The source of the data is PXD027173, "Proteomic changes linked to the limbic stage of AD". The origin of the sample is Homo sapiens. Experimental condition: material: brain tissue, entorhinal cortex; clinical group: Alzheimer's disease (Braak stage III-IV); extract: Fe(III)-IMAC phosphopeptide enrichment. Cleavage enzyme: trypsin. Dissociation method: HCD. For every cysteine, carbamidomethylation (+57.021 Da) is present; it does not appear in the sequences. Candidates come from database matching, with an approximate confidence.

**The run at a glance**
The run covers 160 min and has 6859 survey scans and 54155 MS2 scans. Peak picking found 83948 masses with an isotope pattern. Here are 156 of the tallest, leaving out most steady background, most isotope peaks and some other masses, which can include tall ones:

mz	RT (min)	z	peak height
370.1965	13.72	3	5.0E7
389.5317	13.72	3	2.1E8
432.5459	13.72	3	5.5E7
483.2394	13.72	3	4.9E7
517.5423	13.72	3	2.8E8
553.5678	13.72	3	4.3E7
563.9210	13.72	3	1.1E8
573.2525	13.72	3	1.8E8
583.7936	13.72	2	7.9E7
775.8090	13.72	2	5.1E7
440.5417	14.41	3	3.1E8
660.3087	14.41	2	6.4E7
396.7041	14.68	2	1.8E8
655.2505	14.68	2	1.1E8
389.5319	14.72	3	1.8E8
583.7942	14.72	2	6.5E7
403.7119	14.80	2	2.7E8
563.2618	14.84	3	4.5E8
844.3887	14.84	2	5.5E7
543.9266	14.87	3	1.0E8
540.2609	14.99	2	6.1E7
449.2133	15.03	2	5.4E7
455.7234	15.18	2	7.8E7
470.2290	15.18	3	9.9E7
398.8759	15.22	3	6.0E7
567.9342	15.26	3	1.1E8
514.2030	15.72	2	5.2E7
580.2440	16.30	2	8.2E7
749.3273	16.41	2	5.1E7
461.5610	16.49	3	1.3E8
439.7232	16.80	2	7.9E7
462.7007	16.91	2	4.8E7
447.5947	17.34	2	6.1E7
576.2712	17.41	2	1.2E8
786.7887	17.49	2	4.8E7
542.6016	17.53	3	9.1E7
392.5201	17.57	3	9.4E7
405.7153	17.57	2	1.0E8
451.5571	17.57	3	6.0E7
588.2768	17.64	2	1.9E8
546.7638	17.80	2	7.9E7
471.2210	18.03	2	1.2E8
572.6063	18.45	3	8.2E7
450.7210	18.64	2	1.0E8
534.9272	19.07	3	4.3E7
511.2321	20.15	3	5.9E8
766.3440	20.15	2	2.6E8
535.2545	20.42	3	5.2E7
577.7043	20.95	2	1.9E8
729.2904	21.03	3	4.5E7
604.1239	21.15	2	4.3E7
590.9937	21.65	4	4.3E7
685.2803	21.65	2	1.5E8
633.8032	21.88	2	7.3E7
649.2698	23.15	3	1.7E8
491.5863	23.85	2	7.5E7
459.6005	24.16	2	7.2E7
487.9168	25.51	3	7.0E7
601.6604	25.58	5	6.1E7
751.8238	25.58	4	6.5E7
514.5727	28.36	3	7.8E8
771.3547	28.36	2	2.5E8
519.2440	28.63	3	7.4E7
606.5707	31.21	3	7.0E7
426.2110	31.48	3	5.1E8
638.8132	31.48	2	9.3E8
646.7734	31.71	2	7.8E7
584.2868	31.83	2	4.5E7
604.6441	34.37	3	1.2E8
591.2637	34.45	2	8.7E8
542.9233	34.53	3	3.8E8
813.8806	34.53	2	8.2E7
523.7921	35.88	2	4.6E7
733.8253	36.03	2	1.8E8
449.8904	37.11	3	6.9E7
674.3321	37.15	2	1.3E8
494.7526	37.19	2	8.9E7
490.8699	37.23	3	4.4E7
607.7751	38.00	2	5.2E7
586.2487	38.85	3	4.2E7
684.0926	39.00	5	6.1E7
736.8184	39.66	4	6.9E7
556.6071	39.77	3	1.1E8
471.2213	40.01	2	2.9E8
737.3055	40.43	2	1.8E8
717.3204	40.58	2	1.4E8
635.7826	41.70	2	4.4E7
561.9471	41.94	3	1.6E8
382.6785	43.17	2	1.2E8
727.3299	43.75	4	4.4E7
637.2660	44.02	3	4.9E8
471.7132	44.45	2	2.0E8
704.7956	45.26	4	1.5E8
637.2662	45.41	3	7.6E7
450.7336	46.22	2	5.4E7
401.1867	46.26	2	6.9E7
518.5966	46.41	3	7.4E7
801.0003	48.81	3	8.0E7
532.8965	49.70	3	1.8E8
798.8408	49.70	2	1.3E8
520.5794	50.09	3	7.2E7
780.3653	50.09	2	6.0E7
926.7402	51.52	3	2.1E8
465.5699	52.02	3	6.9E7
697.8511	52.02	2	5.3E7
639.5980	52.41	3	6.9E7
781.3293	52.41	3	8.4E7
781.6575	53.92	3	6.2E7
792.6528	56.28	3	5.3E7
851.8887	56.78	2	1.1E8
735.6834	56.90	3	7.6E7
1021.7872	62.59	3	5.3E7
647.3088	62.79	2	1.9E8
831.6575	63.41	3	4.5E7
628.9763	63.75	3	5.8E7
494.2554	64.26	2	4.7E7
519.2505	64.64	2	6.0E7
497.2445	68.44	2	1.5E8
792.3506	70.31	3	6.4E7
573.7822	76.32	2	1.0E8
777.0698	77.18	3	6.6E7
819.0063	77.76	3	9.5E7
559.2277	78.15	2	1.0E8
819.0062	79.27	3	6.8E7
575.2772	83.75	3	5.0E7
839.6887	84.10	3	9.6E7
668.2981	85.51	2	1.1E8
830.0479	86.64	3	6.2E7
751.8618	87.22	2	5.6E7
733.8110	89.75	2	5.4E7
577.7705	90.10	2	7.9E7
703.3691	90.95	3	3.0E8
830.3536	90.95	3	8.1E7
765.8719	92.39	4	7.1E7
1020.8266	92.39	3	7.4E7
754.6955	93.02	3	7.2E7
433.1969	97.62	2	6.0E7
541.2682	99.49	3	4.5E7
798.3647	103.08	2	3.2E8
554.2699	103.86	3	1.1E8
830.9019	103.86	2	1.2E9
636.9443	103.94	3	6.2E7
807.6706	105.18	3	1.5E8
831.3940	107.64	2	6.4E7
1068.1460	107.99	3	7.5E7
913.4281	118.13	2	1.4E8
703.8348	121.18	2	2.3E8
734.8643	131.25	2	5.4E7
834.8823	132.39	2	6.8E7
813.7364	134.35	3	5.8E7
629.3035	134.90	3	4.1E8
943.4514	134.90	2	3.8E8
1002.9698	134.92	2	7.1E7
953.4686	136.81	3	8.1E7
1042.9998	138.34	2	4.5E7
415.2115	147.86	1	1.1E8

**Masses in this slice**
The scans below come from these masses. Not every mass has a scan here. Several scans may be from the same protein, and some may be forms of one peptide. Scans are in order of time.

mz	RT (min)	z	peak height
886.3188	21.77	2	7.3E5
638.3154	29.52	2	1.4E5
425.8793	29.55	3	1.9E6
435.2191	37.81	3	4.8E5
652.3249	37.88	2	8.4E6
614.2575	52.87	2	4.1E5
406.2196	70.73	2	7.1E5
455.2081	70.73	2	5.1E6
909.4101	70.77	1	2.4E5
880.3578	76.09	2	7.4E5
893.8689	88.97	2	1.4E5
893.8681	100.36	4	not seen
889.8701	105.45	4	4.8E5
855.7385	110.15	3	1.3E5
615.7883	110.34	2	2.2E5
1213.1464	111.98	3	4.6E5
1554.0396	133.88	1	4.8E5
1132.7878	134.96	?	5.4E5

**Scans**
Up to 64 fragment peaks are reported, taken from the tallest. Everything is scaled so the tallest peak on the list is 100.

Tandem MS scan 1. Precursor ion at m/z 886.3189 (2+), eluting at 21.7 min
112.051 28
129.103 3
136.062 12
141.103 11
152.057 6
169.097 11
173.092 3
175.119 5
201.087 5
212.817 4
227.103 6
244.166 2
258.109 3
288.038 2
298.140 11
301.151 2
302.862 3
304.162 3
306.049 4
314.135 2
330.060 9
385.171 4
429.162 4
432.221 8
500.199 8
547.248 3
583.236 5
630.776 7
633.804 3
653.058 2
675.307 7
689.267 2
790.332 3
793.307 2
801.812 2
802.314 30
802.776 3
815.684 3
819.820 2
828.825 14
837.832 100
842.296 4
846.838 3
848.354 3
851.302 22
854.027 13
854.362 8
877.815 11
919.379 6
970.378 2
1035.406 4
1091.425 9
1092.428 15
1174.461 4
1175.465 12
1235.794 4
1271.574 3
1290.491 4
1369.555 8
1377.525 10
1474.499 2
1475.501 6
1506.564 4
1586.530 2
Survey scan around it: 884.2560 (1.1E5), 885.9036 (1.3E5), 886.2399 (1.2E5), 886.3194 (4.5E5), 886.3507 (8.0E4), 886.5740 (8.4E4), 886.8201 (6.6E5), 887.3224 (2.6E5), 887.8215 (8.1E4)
Interpreted peaks: 141.10: a2+, 169.10: b2+, 175.12: y1+, 298.14: b3+, 304.16: y2+, 314.14: int(PES), 385.17: b4+, 429.16: int(PESD), 432.22: y3+, 500.20: b5+, 547.25: y4+, 583.24: b6-H3PO4+, 675.31: y5+, 790.33: y6+, 801.81: y14-H3PO4++, 919.38: y7+, 1091.43: y9+, 1174.46: y10-H3PO4+, 1474.50: y12+
Suggested sequence: APESDT[+79.9663]GDEDQDQER
Confidence: 0.99

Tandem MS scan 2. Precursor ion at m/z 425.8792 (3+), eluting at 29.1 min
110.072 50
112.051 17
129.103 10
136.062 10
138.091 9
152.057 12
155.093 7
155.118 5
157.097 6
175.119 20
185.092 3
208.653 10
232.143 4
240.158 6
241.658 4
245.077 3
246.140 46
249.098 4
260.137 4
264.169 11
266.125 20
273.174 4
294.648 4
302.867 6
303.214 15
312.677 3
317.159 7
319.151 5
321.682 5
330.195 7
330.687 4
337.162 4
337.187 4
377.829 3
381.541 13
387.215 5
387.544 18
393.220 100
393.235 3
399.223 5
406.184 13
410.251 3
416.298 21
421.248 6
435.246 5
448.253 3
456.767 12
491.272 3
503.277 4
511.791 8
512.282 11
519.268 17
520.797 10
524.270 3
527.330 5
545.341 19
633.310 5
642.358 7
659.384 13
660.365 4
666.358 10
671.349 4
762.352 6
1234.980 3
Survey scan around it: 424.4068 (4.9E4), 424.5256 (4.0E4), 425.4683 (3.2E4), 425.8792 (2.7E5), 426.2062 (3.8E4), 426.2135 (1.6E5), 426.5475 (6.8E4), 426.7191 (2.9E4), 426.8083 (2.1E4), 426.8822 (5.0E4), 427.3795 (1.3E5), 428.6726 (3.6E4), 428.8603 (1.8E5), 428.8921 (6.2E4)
Interpreted peaks: 110.07: imm(H), 175.12: y1+, 208.65: y3++, 249.10: b2-NH3+, 260.14: b5-H3PO4++, 264.17: y4-H2O++, 266.13: b2+, 273.17: y4++, 303.21: y2+, 317.16: b6-H3PO4++, 319.15: b3-H2O+, 321.68: y5-NH3++, 330.20: y5++, 337.16: b3+, 393.22: precursor-H3PO4+++, 406.18: b4-H3PO4+, 416.30: y3+, 421.25: y7-H3PO4++, 456.77: y8-H3PO4++, 519.27: b5-H3PO4+, 520.80: y9-H3PO4++, 527.33: y4-H2O+, 545.34: y4+, 633.31: b6-H3PO4+, 642.36: y5-NH3+, 659.38: y5+, 762.35: b7-H3PO4+
Suggested sequence: HQAS[+79.9663]INELKR
Confidence: 0.99

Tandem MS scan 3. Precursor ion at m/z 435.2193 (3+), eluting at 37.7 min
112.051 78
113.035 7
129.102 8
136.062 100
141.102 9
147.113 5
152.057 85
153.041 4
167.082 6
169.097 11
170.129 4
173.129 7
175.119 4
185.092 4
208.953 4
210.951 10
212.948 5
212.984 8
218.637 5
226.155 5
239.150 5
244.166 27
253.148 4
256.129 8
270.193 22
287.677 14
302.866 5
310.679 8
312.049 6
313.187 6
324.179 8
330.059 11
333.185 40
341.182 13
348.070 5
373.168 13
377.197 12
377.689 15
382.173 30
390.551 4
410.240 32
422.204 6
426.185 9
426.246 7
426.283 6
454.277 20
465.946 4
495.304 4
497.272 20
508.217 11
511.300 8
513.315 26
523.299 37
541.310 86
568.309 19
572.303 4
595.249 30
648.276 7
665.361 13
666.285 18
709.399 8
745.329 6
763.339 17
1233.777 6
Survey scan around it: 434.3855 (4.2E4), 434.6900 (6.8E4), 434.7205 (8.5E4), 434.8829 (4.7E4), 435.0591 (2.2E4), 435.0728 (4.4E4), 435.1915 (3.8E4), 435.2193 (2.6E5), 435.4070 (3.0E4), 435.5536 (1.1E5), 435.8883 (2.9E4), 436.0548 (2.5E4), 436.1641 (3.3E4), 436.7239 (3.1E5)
Interpreted peaks: 129.10: y1-H2O+, 141.10: int(PA-CO), 147.11: y1+, 167.08: int(PS-H2O), 169.10: int(PA), 175.12: b3-H2O++, 185.09: int(PS), 218.64: b4-H2O++, 226.16: y2-H2O+, 244.17: y2+, 256.13: int(SPA), 270.19: b2+, 310.68: b6-H2O++, 313.19: y3-H3PO4+, 333.19: y7-H3PO4++, 373.17: y7-H2O++, 382.17: y7++, 410.24: y4-H3PO4+, 426.28: a4+, 454.28: b4+, 497.27: y5-H3PO4+, 508.22: y4+, 513.32: a5+, 523.30: b5-H2O+, 541.31: b5+, 568.31: y6-H3PO4+, 595.25: y5+, 648.28: y6-H2O+, 665.36: y7-H3PO4+, 666.29: y6+, 709.40: b7+, 745.33: y7-H2O+, 763.34: y7+
Suggested sequence: RLPSSPASPS[+79.9663]PK
Confidence: 0.99

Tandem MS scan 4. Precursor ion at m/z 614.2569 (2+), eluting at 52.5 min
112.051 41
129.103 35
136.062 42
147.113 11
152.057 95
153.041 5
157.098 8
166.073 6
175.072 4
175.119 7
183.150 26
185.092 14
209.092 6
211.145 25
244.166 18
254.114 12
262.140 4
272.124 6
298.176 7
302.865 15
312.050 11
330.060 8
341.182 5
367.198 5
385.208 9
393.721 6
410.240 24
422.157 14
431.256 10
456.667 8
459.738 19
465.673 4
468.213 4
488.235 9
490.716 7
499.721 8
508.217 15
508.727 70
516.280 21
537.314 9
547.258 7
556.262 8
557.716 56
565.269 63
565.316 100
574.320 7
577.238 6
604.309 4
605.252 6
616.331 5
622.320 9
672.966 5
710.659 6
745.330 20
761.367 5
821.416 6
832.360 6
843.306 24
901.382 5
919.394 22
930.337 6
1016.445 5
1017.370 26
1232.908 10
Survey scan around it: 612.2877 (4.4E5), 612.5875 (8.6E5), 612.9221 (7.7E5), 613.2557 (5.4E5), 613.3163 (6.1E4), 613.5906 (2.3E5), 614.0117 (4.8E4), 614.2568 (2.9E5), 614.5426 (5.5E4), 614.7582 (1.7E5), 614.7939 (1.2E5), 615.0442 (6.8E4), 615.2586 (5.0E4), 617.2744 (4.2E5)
Compared with scan 3, this peptide measures about 76.14 Da lighter. Shared peaks include scan 3's y1+, y2+ and y4+.
Interpreted peaks: 129.10: y1-H2O+, 147.11: y1+, 157.10: int(PS-CO), 175.07: int(SS), 183.15: a2+, 185.09: int(PS), 211.15: b2+, 244.17: y2+, 254.11: int(PSS-H2O), 272.12: int(PSS), 298.18: b3+, 367.20: b4-H2O+, 385.21: b4+, 410.24: y4-H3PO4+, 422.16: y7++, 456.67: y8-H2O++, 465.67: y8++, 508.22: y4+, 508.73: y10-H3PO4++, 557.72: y10++, 565.27: precursor-H3PO4++, 577.24: y5-H3PO4+, 605.25: precursor-H2O++, 622.32: b7-H3PO4+, 745.33: y7-H3PO4+, 832.36: y8-H3PO4+, 843.31: y7+, 919.39: y9-H3PO4+, 930.34: y8+, 1016.45: y10-H3PO4+, 1017.37: y9+
Suggested sequence: LPSSPAS[+79.9663]PS[+79.9663]PK
Confidence: 0.99

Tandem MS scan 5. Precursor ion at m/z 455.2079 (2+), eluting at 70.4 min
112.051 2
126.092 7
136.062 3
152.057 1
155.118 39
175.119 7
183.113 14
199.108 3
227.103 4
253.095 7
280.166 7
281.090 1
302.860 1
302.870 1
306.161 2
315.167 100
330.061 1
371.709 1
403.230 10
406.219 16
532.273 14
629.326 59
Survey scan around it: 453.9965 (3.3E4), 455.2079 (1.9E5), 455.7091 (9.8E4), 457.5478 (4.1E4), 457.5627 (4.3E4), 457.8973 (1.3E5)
Interpreted peaks: 175.12: y1+, 183.11: b2-H3PO4+, 199.11: int(PE-CO), 227.10: int(PE), 253.10: a2+, 280.17: b3-H3PO4+, 281.09: b2+, 306.16: y5-H2O++, 315.17: y5++, 371.71: y6++, 403.23: y3+, 406.22: precursor-H3PO4++, 532.27: y4+, 629.33: y5+
Suggested sequence: S[+79.9663]LPELDR
Confidence: 0.99

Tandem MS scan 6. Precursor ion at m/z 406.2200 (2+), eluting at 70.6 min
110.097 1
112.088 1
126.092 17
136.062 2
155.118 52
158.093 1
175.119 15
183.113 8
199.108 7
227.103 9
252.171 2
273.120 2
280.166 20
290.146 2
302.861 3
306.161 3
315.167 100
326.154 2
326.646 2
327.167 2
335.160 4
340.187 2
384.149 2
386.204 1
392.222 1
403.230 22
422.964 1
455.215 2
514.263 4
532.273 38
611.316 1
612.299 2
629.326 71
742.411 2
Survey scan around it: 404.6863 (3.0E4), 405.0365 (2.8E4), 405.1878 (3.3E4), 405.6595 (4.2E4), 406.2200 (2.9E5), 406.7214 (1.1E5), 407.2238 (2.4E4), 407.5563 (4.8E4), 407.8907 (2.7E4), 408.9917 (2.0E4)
Compared with scan 5, the neutral mass is about 97.98 Da lighter. The peaks in common include scan 5's y1+, y3+, y4+, y5+ and y5++. Shifted by that mass: that scan's b2+ to 183.11.
Interpreted peaks: 112.09: imm(R-NH3), 155.12: a2+, 158.09: y1-NH3+, 175.12: y1+, 183.11: b2+, 199.11: int(PE-CO), 227.10: int(PE), 252.17: a3+, 273.12: y2-NH3+, 280.17: b3+, 290.15: y2+, 306.16: y5-H2O++, 315.17: y5++, 340.19: int(LPE), 386.20: y3-NH3+, 403.23: y3+, 455.22: int(PELD), 514.26: y4-H2O+, 532.27: y4+, 611.32: y5-H2O+, 612.30: y5-NH3+, 629.33: y5+, 742.41: y6+
Suggested sequence: S[-18.0106]LPELDR
Confidence: 0.90

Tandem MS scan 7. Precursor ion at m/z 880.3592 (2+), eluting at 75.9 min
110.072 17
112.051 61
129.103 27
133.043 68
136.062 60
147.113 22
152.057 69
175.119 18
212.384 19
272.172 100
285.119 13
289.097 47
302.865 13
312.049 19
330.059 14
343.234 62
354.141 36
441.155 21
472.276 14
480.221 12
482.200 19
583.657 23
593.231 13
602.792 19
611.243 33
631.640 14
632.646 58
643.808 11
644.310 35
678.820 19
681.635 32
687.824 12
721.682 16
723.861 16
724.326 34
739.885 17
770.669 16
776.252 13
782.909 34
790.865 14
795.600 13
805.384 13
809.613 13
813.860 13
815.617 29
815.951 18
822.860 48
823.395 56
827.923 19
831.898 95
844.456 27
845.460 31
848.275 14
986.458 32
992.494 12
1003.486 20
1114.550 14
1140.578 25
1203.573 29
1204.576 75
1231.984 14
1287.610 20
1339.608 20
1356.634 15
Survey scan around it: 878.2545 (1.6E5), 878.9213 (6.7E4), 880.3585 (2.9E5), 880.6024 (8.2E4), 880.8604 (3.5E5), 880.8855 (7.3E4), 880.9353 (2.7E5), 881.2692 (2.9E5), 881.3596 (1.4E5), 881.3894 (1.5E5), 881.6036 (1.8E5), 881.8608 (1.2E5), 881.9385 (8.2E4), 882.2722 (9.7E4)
Interpreted peaks: 129.10: y1-H2O+, 133.04: imm(C(cam)), 147.11: y1+, 289.10: b3+, 343.23: y3+, 472.28: y4+, 643.81: y11-H3PO4++, 844.46: y7+, 1203.57: y10+
Suggested sequence: GACST[+79.9663]PDM[+15.9949]PQFEPVK
Confidence: 0.85

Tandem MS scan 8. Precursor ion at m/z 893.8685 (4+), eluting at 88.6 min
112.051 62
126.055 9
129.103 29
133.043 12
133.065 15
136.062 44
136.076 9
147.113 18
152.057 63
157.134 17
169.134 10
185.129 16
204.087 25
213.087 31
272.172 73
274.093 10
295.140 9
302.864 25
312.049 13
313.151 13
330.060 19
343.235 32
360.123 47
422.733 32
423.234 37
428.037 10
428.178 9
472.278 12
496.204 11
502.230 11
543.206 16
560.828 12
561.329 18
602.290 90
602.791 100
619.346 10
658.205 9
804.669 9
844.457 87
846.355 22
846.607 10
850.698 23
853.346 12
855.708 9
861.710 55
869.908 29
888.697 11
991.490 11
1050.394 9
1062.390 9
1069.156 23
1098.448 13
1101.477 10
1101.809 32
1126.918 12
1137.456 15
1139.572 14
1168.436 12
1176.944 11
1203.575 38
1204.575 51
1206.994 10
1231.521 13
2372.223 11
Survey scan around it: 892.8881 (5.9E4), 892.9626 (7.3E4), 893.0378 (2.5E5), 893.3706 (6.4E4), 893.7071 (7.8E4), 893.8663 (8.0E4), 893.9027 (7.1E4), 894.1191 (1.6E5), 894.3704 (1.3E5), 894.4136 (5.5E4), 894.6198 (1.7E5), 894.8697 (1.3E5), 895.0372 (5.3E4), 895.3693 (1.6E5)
Compared with scan 7, the neutral mass is about 1812.74 Da heavier. Shared peaks include that scan's y1+, y3+, y4+, y7+ and y10+.
Interpreted peaks: 129.10: y1-H2O+, 133.04: imm(C(cam)), 147.11: y1+, 295.14: b4-H2O+, 313.15: b4+, 343.24: y3+, 360.12: int(PDM[+15.9949]), 422.73: y7++, 428.18: int(PSQD), 472.28: y4+, 502.23: int(PQFE), 543.21: int(PSQDD), 602.29: y10++, 602.79: y10++ iso1, 619.35: y5+, 844.46: y7+, 991.49: y8+, 1139.57: y10-CH4SO+, 1176.94: b23-NH3++, 1203.58: y10+, 1204.58: y10+ iso1
Suggested sequence: GAPSQDDESGGIEDS[+79.9663]PDRGACSTPDM[+15.9949]PQFEPVK
Confidence: 0.60
Other contenders: GAPSQDDES[+79.9663]GGIEDSPDRGACSTPDM[+15.9949]PQFEPVK, 0.15; GAPSQDDESGGIEDSPDRGACST[+79.9663]PDM[+15.9949]PQFEPVK, 0.10

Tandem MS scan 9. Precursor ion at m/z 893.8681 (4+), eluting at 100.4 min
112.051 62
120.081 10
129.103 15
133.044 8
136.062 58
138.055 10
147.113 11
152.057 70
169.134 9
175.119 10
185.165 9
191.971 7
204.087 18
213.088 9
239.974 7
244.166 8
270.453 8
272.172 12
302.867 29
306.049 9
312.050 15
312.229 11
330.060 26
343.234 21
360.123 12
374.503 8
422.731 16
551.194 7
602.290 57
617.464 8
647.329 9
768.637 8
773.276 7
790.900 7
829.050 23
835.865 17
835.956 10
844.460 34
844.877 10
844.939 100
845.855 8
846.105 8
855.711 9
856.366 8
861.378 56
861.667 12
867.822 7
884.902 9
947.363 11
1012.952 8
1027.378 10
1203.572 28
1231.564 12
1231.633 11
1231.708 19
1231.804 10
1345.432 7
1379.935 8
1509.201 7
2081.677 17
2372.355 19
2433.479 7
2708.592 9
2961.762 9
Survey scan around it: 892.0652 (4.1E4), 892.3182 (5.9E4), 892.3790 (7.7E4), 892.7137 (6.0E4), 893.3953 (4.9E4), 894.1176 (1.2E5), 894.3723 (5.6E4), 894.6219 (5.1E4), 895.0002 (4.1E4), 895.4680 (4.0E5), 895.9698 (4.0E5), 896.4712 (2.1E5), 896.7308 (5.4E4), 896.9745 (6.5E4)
Interpreted peaks: 120.08: imm(F), 129.10: y1-H2O+, 133.04: imm(C(cam)), 147.11: y1+, 343.23: y3+, 422.73: y7++, 602.29: y10++, 844.46: y7+, 947.36: b18++, 1203.57: y10+
Suggested sequence: GAPSQDDESGGIEDS[+79.9663]PDRGACSTPDM[+15.9949]PQFEPVK
Confidence: 0.35
Other contenders: GAPS[+79.9663]QDDESGGIEDSPDRGACSTPDM[+15.9949]PQFEPVK, 0.10; GAPSQDDES[+79.9663]GGIEDSPDRGACSTPDM[+15.9949]PQFEPVK, 0.10

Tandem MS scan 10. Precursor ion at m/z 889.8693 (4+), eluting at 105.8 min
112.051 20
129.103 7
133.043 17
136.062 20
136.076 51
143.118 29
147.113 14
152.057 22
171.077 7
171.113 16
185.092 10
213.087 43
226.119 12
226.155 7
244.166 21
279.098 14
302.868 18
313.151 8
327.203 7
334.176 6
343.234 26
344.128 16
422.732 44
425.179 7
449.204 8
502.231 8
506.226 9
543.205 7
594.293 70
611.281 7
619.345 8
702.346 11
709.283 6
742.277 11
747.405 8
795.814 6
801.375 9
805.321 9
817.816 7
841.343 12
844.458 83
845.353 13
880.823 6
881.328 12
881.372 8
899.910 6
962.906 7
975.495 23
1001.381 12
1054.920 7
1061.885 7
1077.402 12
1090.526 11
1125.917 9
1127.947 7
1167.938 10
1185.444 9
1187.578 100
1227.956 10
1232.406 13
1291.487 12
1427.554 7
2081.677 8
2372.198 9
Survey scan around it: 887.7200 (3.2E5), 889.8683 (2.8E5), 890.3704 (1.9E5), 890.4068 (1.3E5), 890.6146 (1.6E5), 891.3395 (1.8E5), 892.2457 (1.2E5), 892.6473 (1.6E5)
Compared with scan 7, this peptide measures about 1796.74 Da heavier. Recurring here: scan 7's y1+, y3+ and y7+.
Interpreted peaks: 129.10: y1-H2O+, 133.04: imm(C(cam)), 143.12: int(GI-CO), 147.11: y1+, 171.11: int(GI), 185.09: int(PS), 213.09: int(PD), 226.12: b3+, 313.15: b4+, 343.23: y3+, 344.13: int(PDM), 422.73: y7++, 502.23: int(PQFE), 543.21: int(PSQDD), 594.29: y10++, 619.35: y5+, 747.41: y6+, 844.46: y7+, 975.50: y8+, 1001.38: b11+, 1090.53: y9+, 1125.92: b22-H2O++, 1185.44: b23++, 1187.58: y10+, 1291.49: b25++, 1427.55: b15-H3PO4+
Suggested sequence: GAPSQDDESGGIEDS[+79.9663]PDRGACSTPDMPQFEPVK
Confidence: 0.75
Other contenders: GAPSQDDESGGIEDSPDRGACST[+79.9663]PDMPQFEPVK, 0.05; GAPSQDDESGGIEDSPDRGACS[+79.9663]TPDMPQFEPVK, 0.05

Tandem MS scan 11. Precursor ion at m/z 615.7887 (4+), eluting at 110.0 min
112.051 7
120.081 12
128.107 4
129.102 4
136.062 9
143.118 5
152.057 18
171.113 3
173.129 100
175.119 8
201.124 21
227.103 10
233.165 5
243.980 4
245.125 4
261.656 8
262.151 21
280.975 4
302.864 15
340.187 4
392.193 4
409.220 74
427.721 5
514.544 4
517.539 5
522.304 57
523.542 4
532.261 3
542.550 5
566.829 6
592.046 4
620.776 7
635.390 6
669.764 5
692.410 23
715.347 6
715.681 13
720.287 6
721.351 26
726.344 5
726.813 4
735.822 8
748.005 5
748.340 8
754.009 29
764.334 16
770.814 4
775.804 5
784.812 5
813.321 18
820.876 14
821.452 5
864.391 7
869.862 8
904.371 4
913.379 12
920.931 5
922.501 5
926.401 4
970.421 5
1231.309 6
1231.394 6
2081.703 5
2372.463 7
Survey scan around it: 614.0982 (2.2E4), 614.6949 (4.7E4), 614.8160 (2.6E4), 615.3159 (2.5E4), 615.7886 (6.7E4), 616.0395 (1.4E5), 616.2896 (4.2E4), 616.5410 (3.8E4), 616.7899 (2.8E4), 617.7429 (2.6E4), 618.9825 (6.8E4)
Interpreted peaks: 120.08: imm(F), 143.12: int(GL-CO), 171.11: int(GL), 173.13: a2+, 175.12: y1+, 201.12: b2+, 227.10: int(PE), 245.13: y2-NH3+, 261.66: y4++, 262.15: y2+, 340.19: int(LPE), 392.19: y3-NH3+, 409.22: y3+, 522.30: y4+, 635.39: y5+, 692.41: y6+, 726.34: int(PELDRD), 754.01: y19+++, 821.45: y7+, 864.39: b16-H3PO4++, 904.37: b16-H2O++, 913.38: b16++, 920.93: b17-H3PO4++, 922.50: y8+
Suggested sequence: SLPELDRDKS[+79.9663]DSDTEGLLFSR
Confidence: 0.45
Other contenders: SLPELDRDKSDS[+79.9663]DTEGLLFSR, 0.40

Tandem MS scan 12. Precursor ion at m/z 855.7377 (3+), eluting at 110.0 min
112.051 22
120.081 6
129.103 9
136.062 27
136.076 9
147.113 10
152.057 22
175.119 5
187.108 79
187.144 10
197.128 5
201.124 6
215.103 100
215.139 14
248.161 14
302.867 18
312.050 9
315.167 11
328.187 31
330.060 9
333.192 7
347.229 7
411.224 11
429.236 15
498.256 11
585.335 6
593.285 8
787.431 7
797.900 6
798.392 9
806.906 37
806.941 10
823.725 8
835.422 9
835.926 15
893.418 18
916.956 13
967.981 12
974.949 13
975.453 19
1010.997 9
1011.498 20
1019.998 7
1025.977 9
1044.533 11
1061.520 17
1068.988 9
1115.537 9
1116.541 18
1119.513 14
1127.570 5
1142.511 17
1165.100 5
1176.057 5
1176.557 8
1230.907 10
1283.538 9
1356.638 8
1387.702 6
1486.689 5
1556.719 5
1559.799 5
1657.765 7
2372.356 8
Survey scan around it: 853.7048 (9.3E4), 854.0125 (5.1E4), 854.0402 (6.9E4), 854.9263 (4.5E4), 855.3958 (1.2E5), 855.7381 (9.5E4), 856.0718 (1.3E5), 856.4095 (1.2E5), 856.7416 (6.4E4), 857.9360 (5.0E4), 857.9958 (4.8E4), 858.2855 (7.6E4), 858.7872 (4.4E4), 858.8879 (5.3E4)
Interpreted peaks: 129.10: y1-H2O+, 136.08: imm(Y), 147.11: y1+, 187.11: a2+, 187.14: int(LT-CO), 197.13: int(LT-H2O), 201.12: int(LS), 215.10: b2+, 215.14: int(LT), 248.16: y2+, 328.19: b3+, 347.23: y3+, 411.22: b4-H2O+, 429.24: b4+, 498.26: b5-H2O+, 585.34: y5+, 787.43: y7+, 893.42: y17++, 974.95: y18++, 975.45: y18++ iso1, 1020.00: y20-H3PO4++, 1044.53: y10-H3PO4+, 1068.99: y20++, 1119.51: y21++, 1142.51: y10+, 1176.06: y22++, 1176.56: y22++ iso1, 1356.64: y12+, 1387.70: y13-H3PO4+, 1556.72: y14+, 1559.80: y15-H3PO4+, 1657.77: y15+
Suggested sequence: DVLTSTYGATAETLSTS[+79.9663]TTTHVTK
Confidence: 0.50
Other contenders: DVLTSTYGATAETLS[+79.9663]TSTTTHVTK, 0.30; DVLTSTYGATAETLST[+79.9663]STTTHVTK, 0.15

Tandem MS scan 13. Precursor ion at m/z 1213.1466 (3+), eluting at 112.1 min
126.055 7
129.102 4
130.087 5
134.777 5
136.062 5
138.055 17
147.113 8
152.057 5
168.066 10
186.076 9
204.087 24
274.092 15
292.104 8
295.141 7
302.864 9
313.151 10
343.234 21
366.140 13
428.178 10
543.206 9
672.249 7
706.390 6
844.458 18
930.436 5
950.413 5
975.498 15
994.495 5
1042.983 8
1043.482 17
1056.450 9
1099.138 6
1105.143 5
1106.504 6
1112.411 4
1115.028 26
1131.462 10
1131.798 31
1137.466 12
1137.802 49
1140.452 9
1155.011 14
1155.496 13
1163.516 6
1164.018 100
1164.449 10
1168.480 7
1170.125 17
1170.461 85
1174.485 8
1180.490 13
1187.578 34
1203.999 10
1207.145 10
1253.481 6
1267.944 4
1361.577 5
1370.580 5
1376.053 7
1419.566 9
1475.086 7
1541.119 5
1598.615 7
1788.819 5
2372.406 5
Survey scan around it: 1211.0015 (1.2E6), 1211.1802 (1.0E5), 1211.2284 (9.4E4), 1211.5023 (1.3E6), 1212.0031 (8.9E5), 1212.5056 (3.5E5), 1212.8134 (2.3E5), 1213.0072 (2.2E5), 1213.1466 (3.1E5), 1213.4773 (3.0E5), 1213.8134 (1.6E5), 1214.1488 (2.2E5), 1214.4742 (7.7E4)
Interpreted peaks: 129.10: y1-H2O+, 130.09: y1-NH3+, 147.11: y1+, 295.14: b4-H2O+, 313.15: b4+, 343.23: y3+, 844.46: y7+, 950.41: y16++, 975.50: y8+, 1056.45: y18++, 1170.13: y31+++, 1170.46: y31+++ iso1, 1187.58: y10+, 1207.15: precursor-NH3+++, 1253.48: y21-NH3++, 1475.09: y26-NH3++, 1598.62: y28++
Suggested sequence: GAPSQDDESGGIEDS[+79.9663]PDRGACST[+79.9663]PDMPQFEPVK picked at isotope +1
Confidence: 0.40
Other contenders: GAPSQDDESGGIEDS[+79.9663]PDRGACS[+79.9663]TPDMPQFEPVK picked at isotope +1, 0.25; GAPSQDDES[+79.9663]GGIEDSPDRGACST[+79.9663]PDMPQFEPVK picked at isotope +1, 0.15; GAPSQDDES[+79.9663]GGIEDSPDRGACS[+79.9663]TPDMPQFEPVK picked at isotope +1, 0.05

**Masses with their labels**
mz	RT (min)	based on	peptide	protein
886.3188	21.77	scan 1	APESDT[+79.9663]GDEDQDQER	EPB41L1
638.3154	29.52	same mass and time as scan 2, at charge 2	HQAS[+79.9663]INELKR	EPB41L1
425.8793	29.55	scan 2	HQAS[+79.9663]INELKR	EPB41L1
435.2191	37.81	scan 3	RLPSSPASPS[+79.9663]PK	EPB41L1
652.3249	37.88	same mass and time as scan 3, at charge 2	RLPSSPASPS[+79.9663]PK	EPB41L1
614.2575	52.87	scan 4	LPSSPAS[+79.9663]PS[+79.9663]PK	EPB41L1
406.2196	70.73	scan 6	S[-18.0106]LPELDR	EPB41L1
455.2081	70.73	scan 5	S[+79.9663]LPELDR	EPB41L1
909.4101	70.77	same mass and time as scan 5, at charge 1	S[+79.9663]LPELDR	EPB41L1
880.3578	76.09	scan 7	GACST[+79.9663]PDM[+15.9949]PQFEPVK	EPB41L1
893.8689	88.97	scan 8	GAPSQDDESGGIEDS[+79.9663]PDRGACSTPDM[+15.9949]PQFEPVK (site uncertain)	EPB41L1
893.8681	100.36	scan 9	GAPSQDDESGGIEDS[+79.9663]PDRGACSTPDM[+15.9949]PQFEPVK (only a guess)	EPB41L1, if the peptide is right
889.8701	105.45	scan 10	GAPSQDDESGGIEDS[+79.9663]PDRGACSTPDMPQFEPVK (site uncertain)	EPB41L1
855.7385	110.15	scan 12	DVLTSTYGATAETLSTS[+79.9663]TTTHVTK (site uncertain)	EPB41L1
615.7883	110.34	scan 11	SLPELDRDKS[+79.9663]DSDTEGLLFSR (site uncertain)	EPB41L1
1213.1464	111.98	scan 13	GAPSQDDESGGIEDS[+79.9663]PDRGACST[+79.9663]PDMPQFEPVK picked at isotope +1 (site uncertain)	EPB41L1
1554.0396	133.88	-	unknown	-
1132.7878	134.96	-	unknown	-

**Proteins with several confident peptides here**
- Scans 1, 2, 3, 4, 5, 6, 7, 8, 10, 11, 12 and 13: 9 peptides of Band 4.1-like protein 1 (EPB41L1, Q9H4G0). These scans cover residues 507-516, 537-548, 575-589, 639-659, 664-696 and 790-813 of its 881 residues. Scan 9 may belong here too.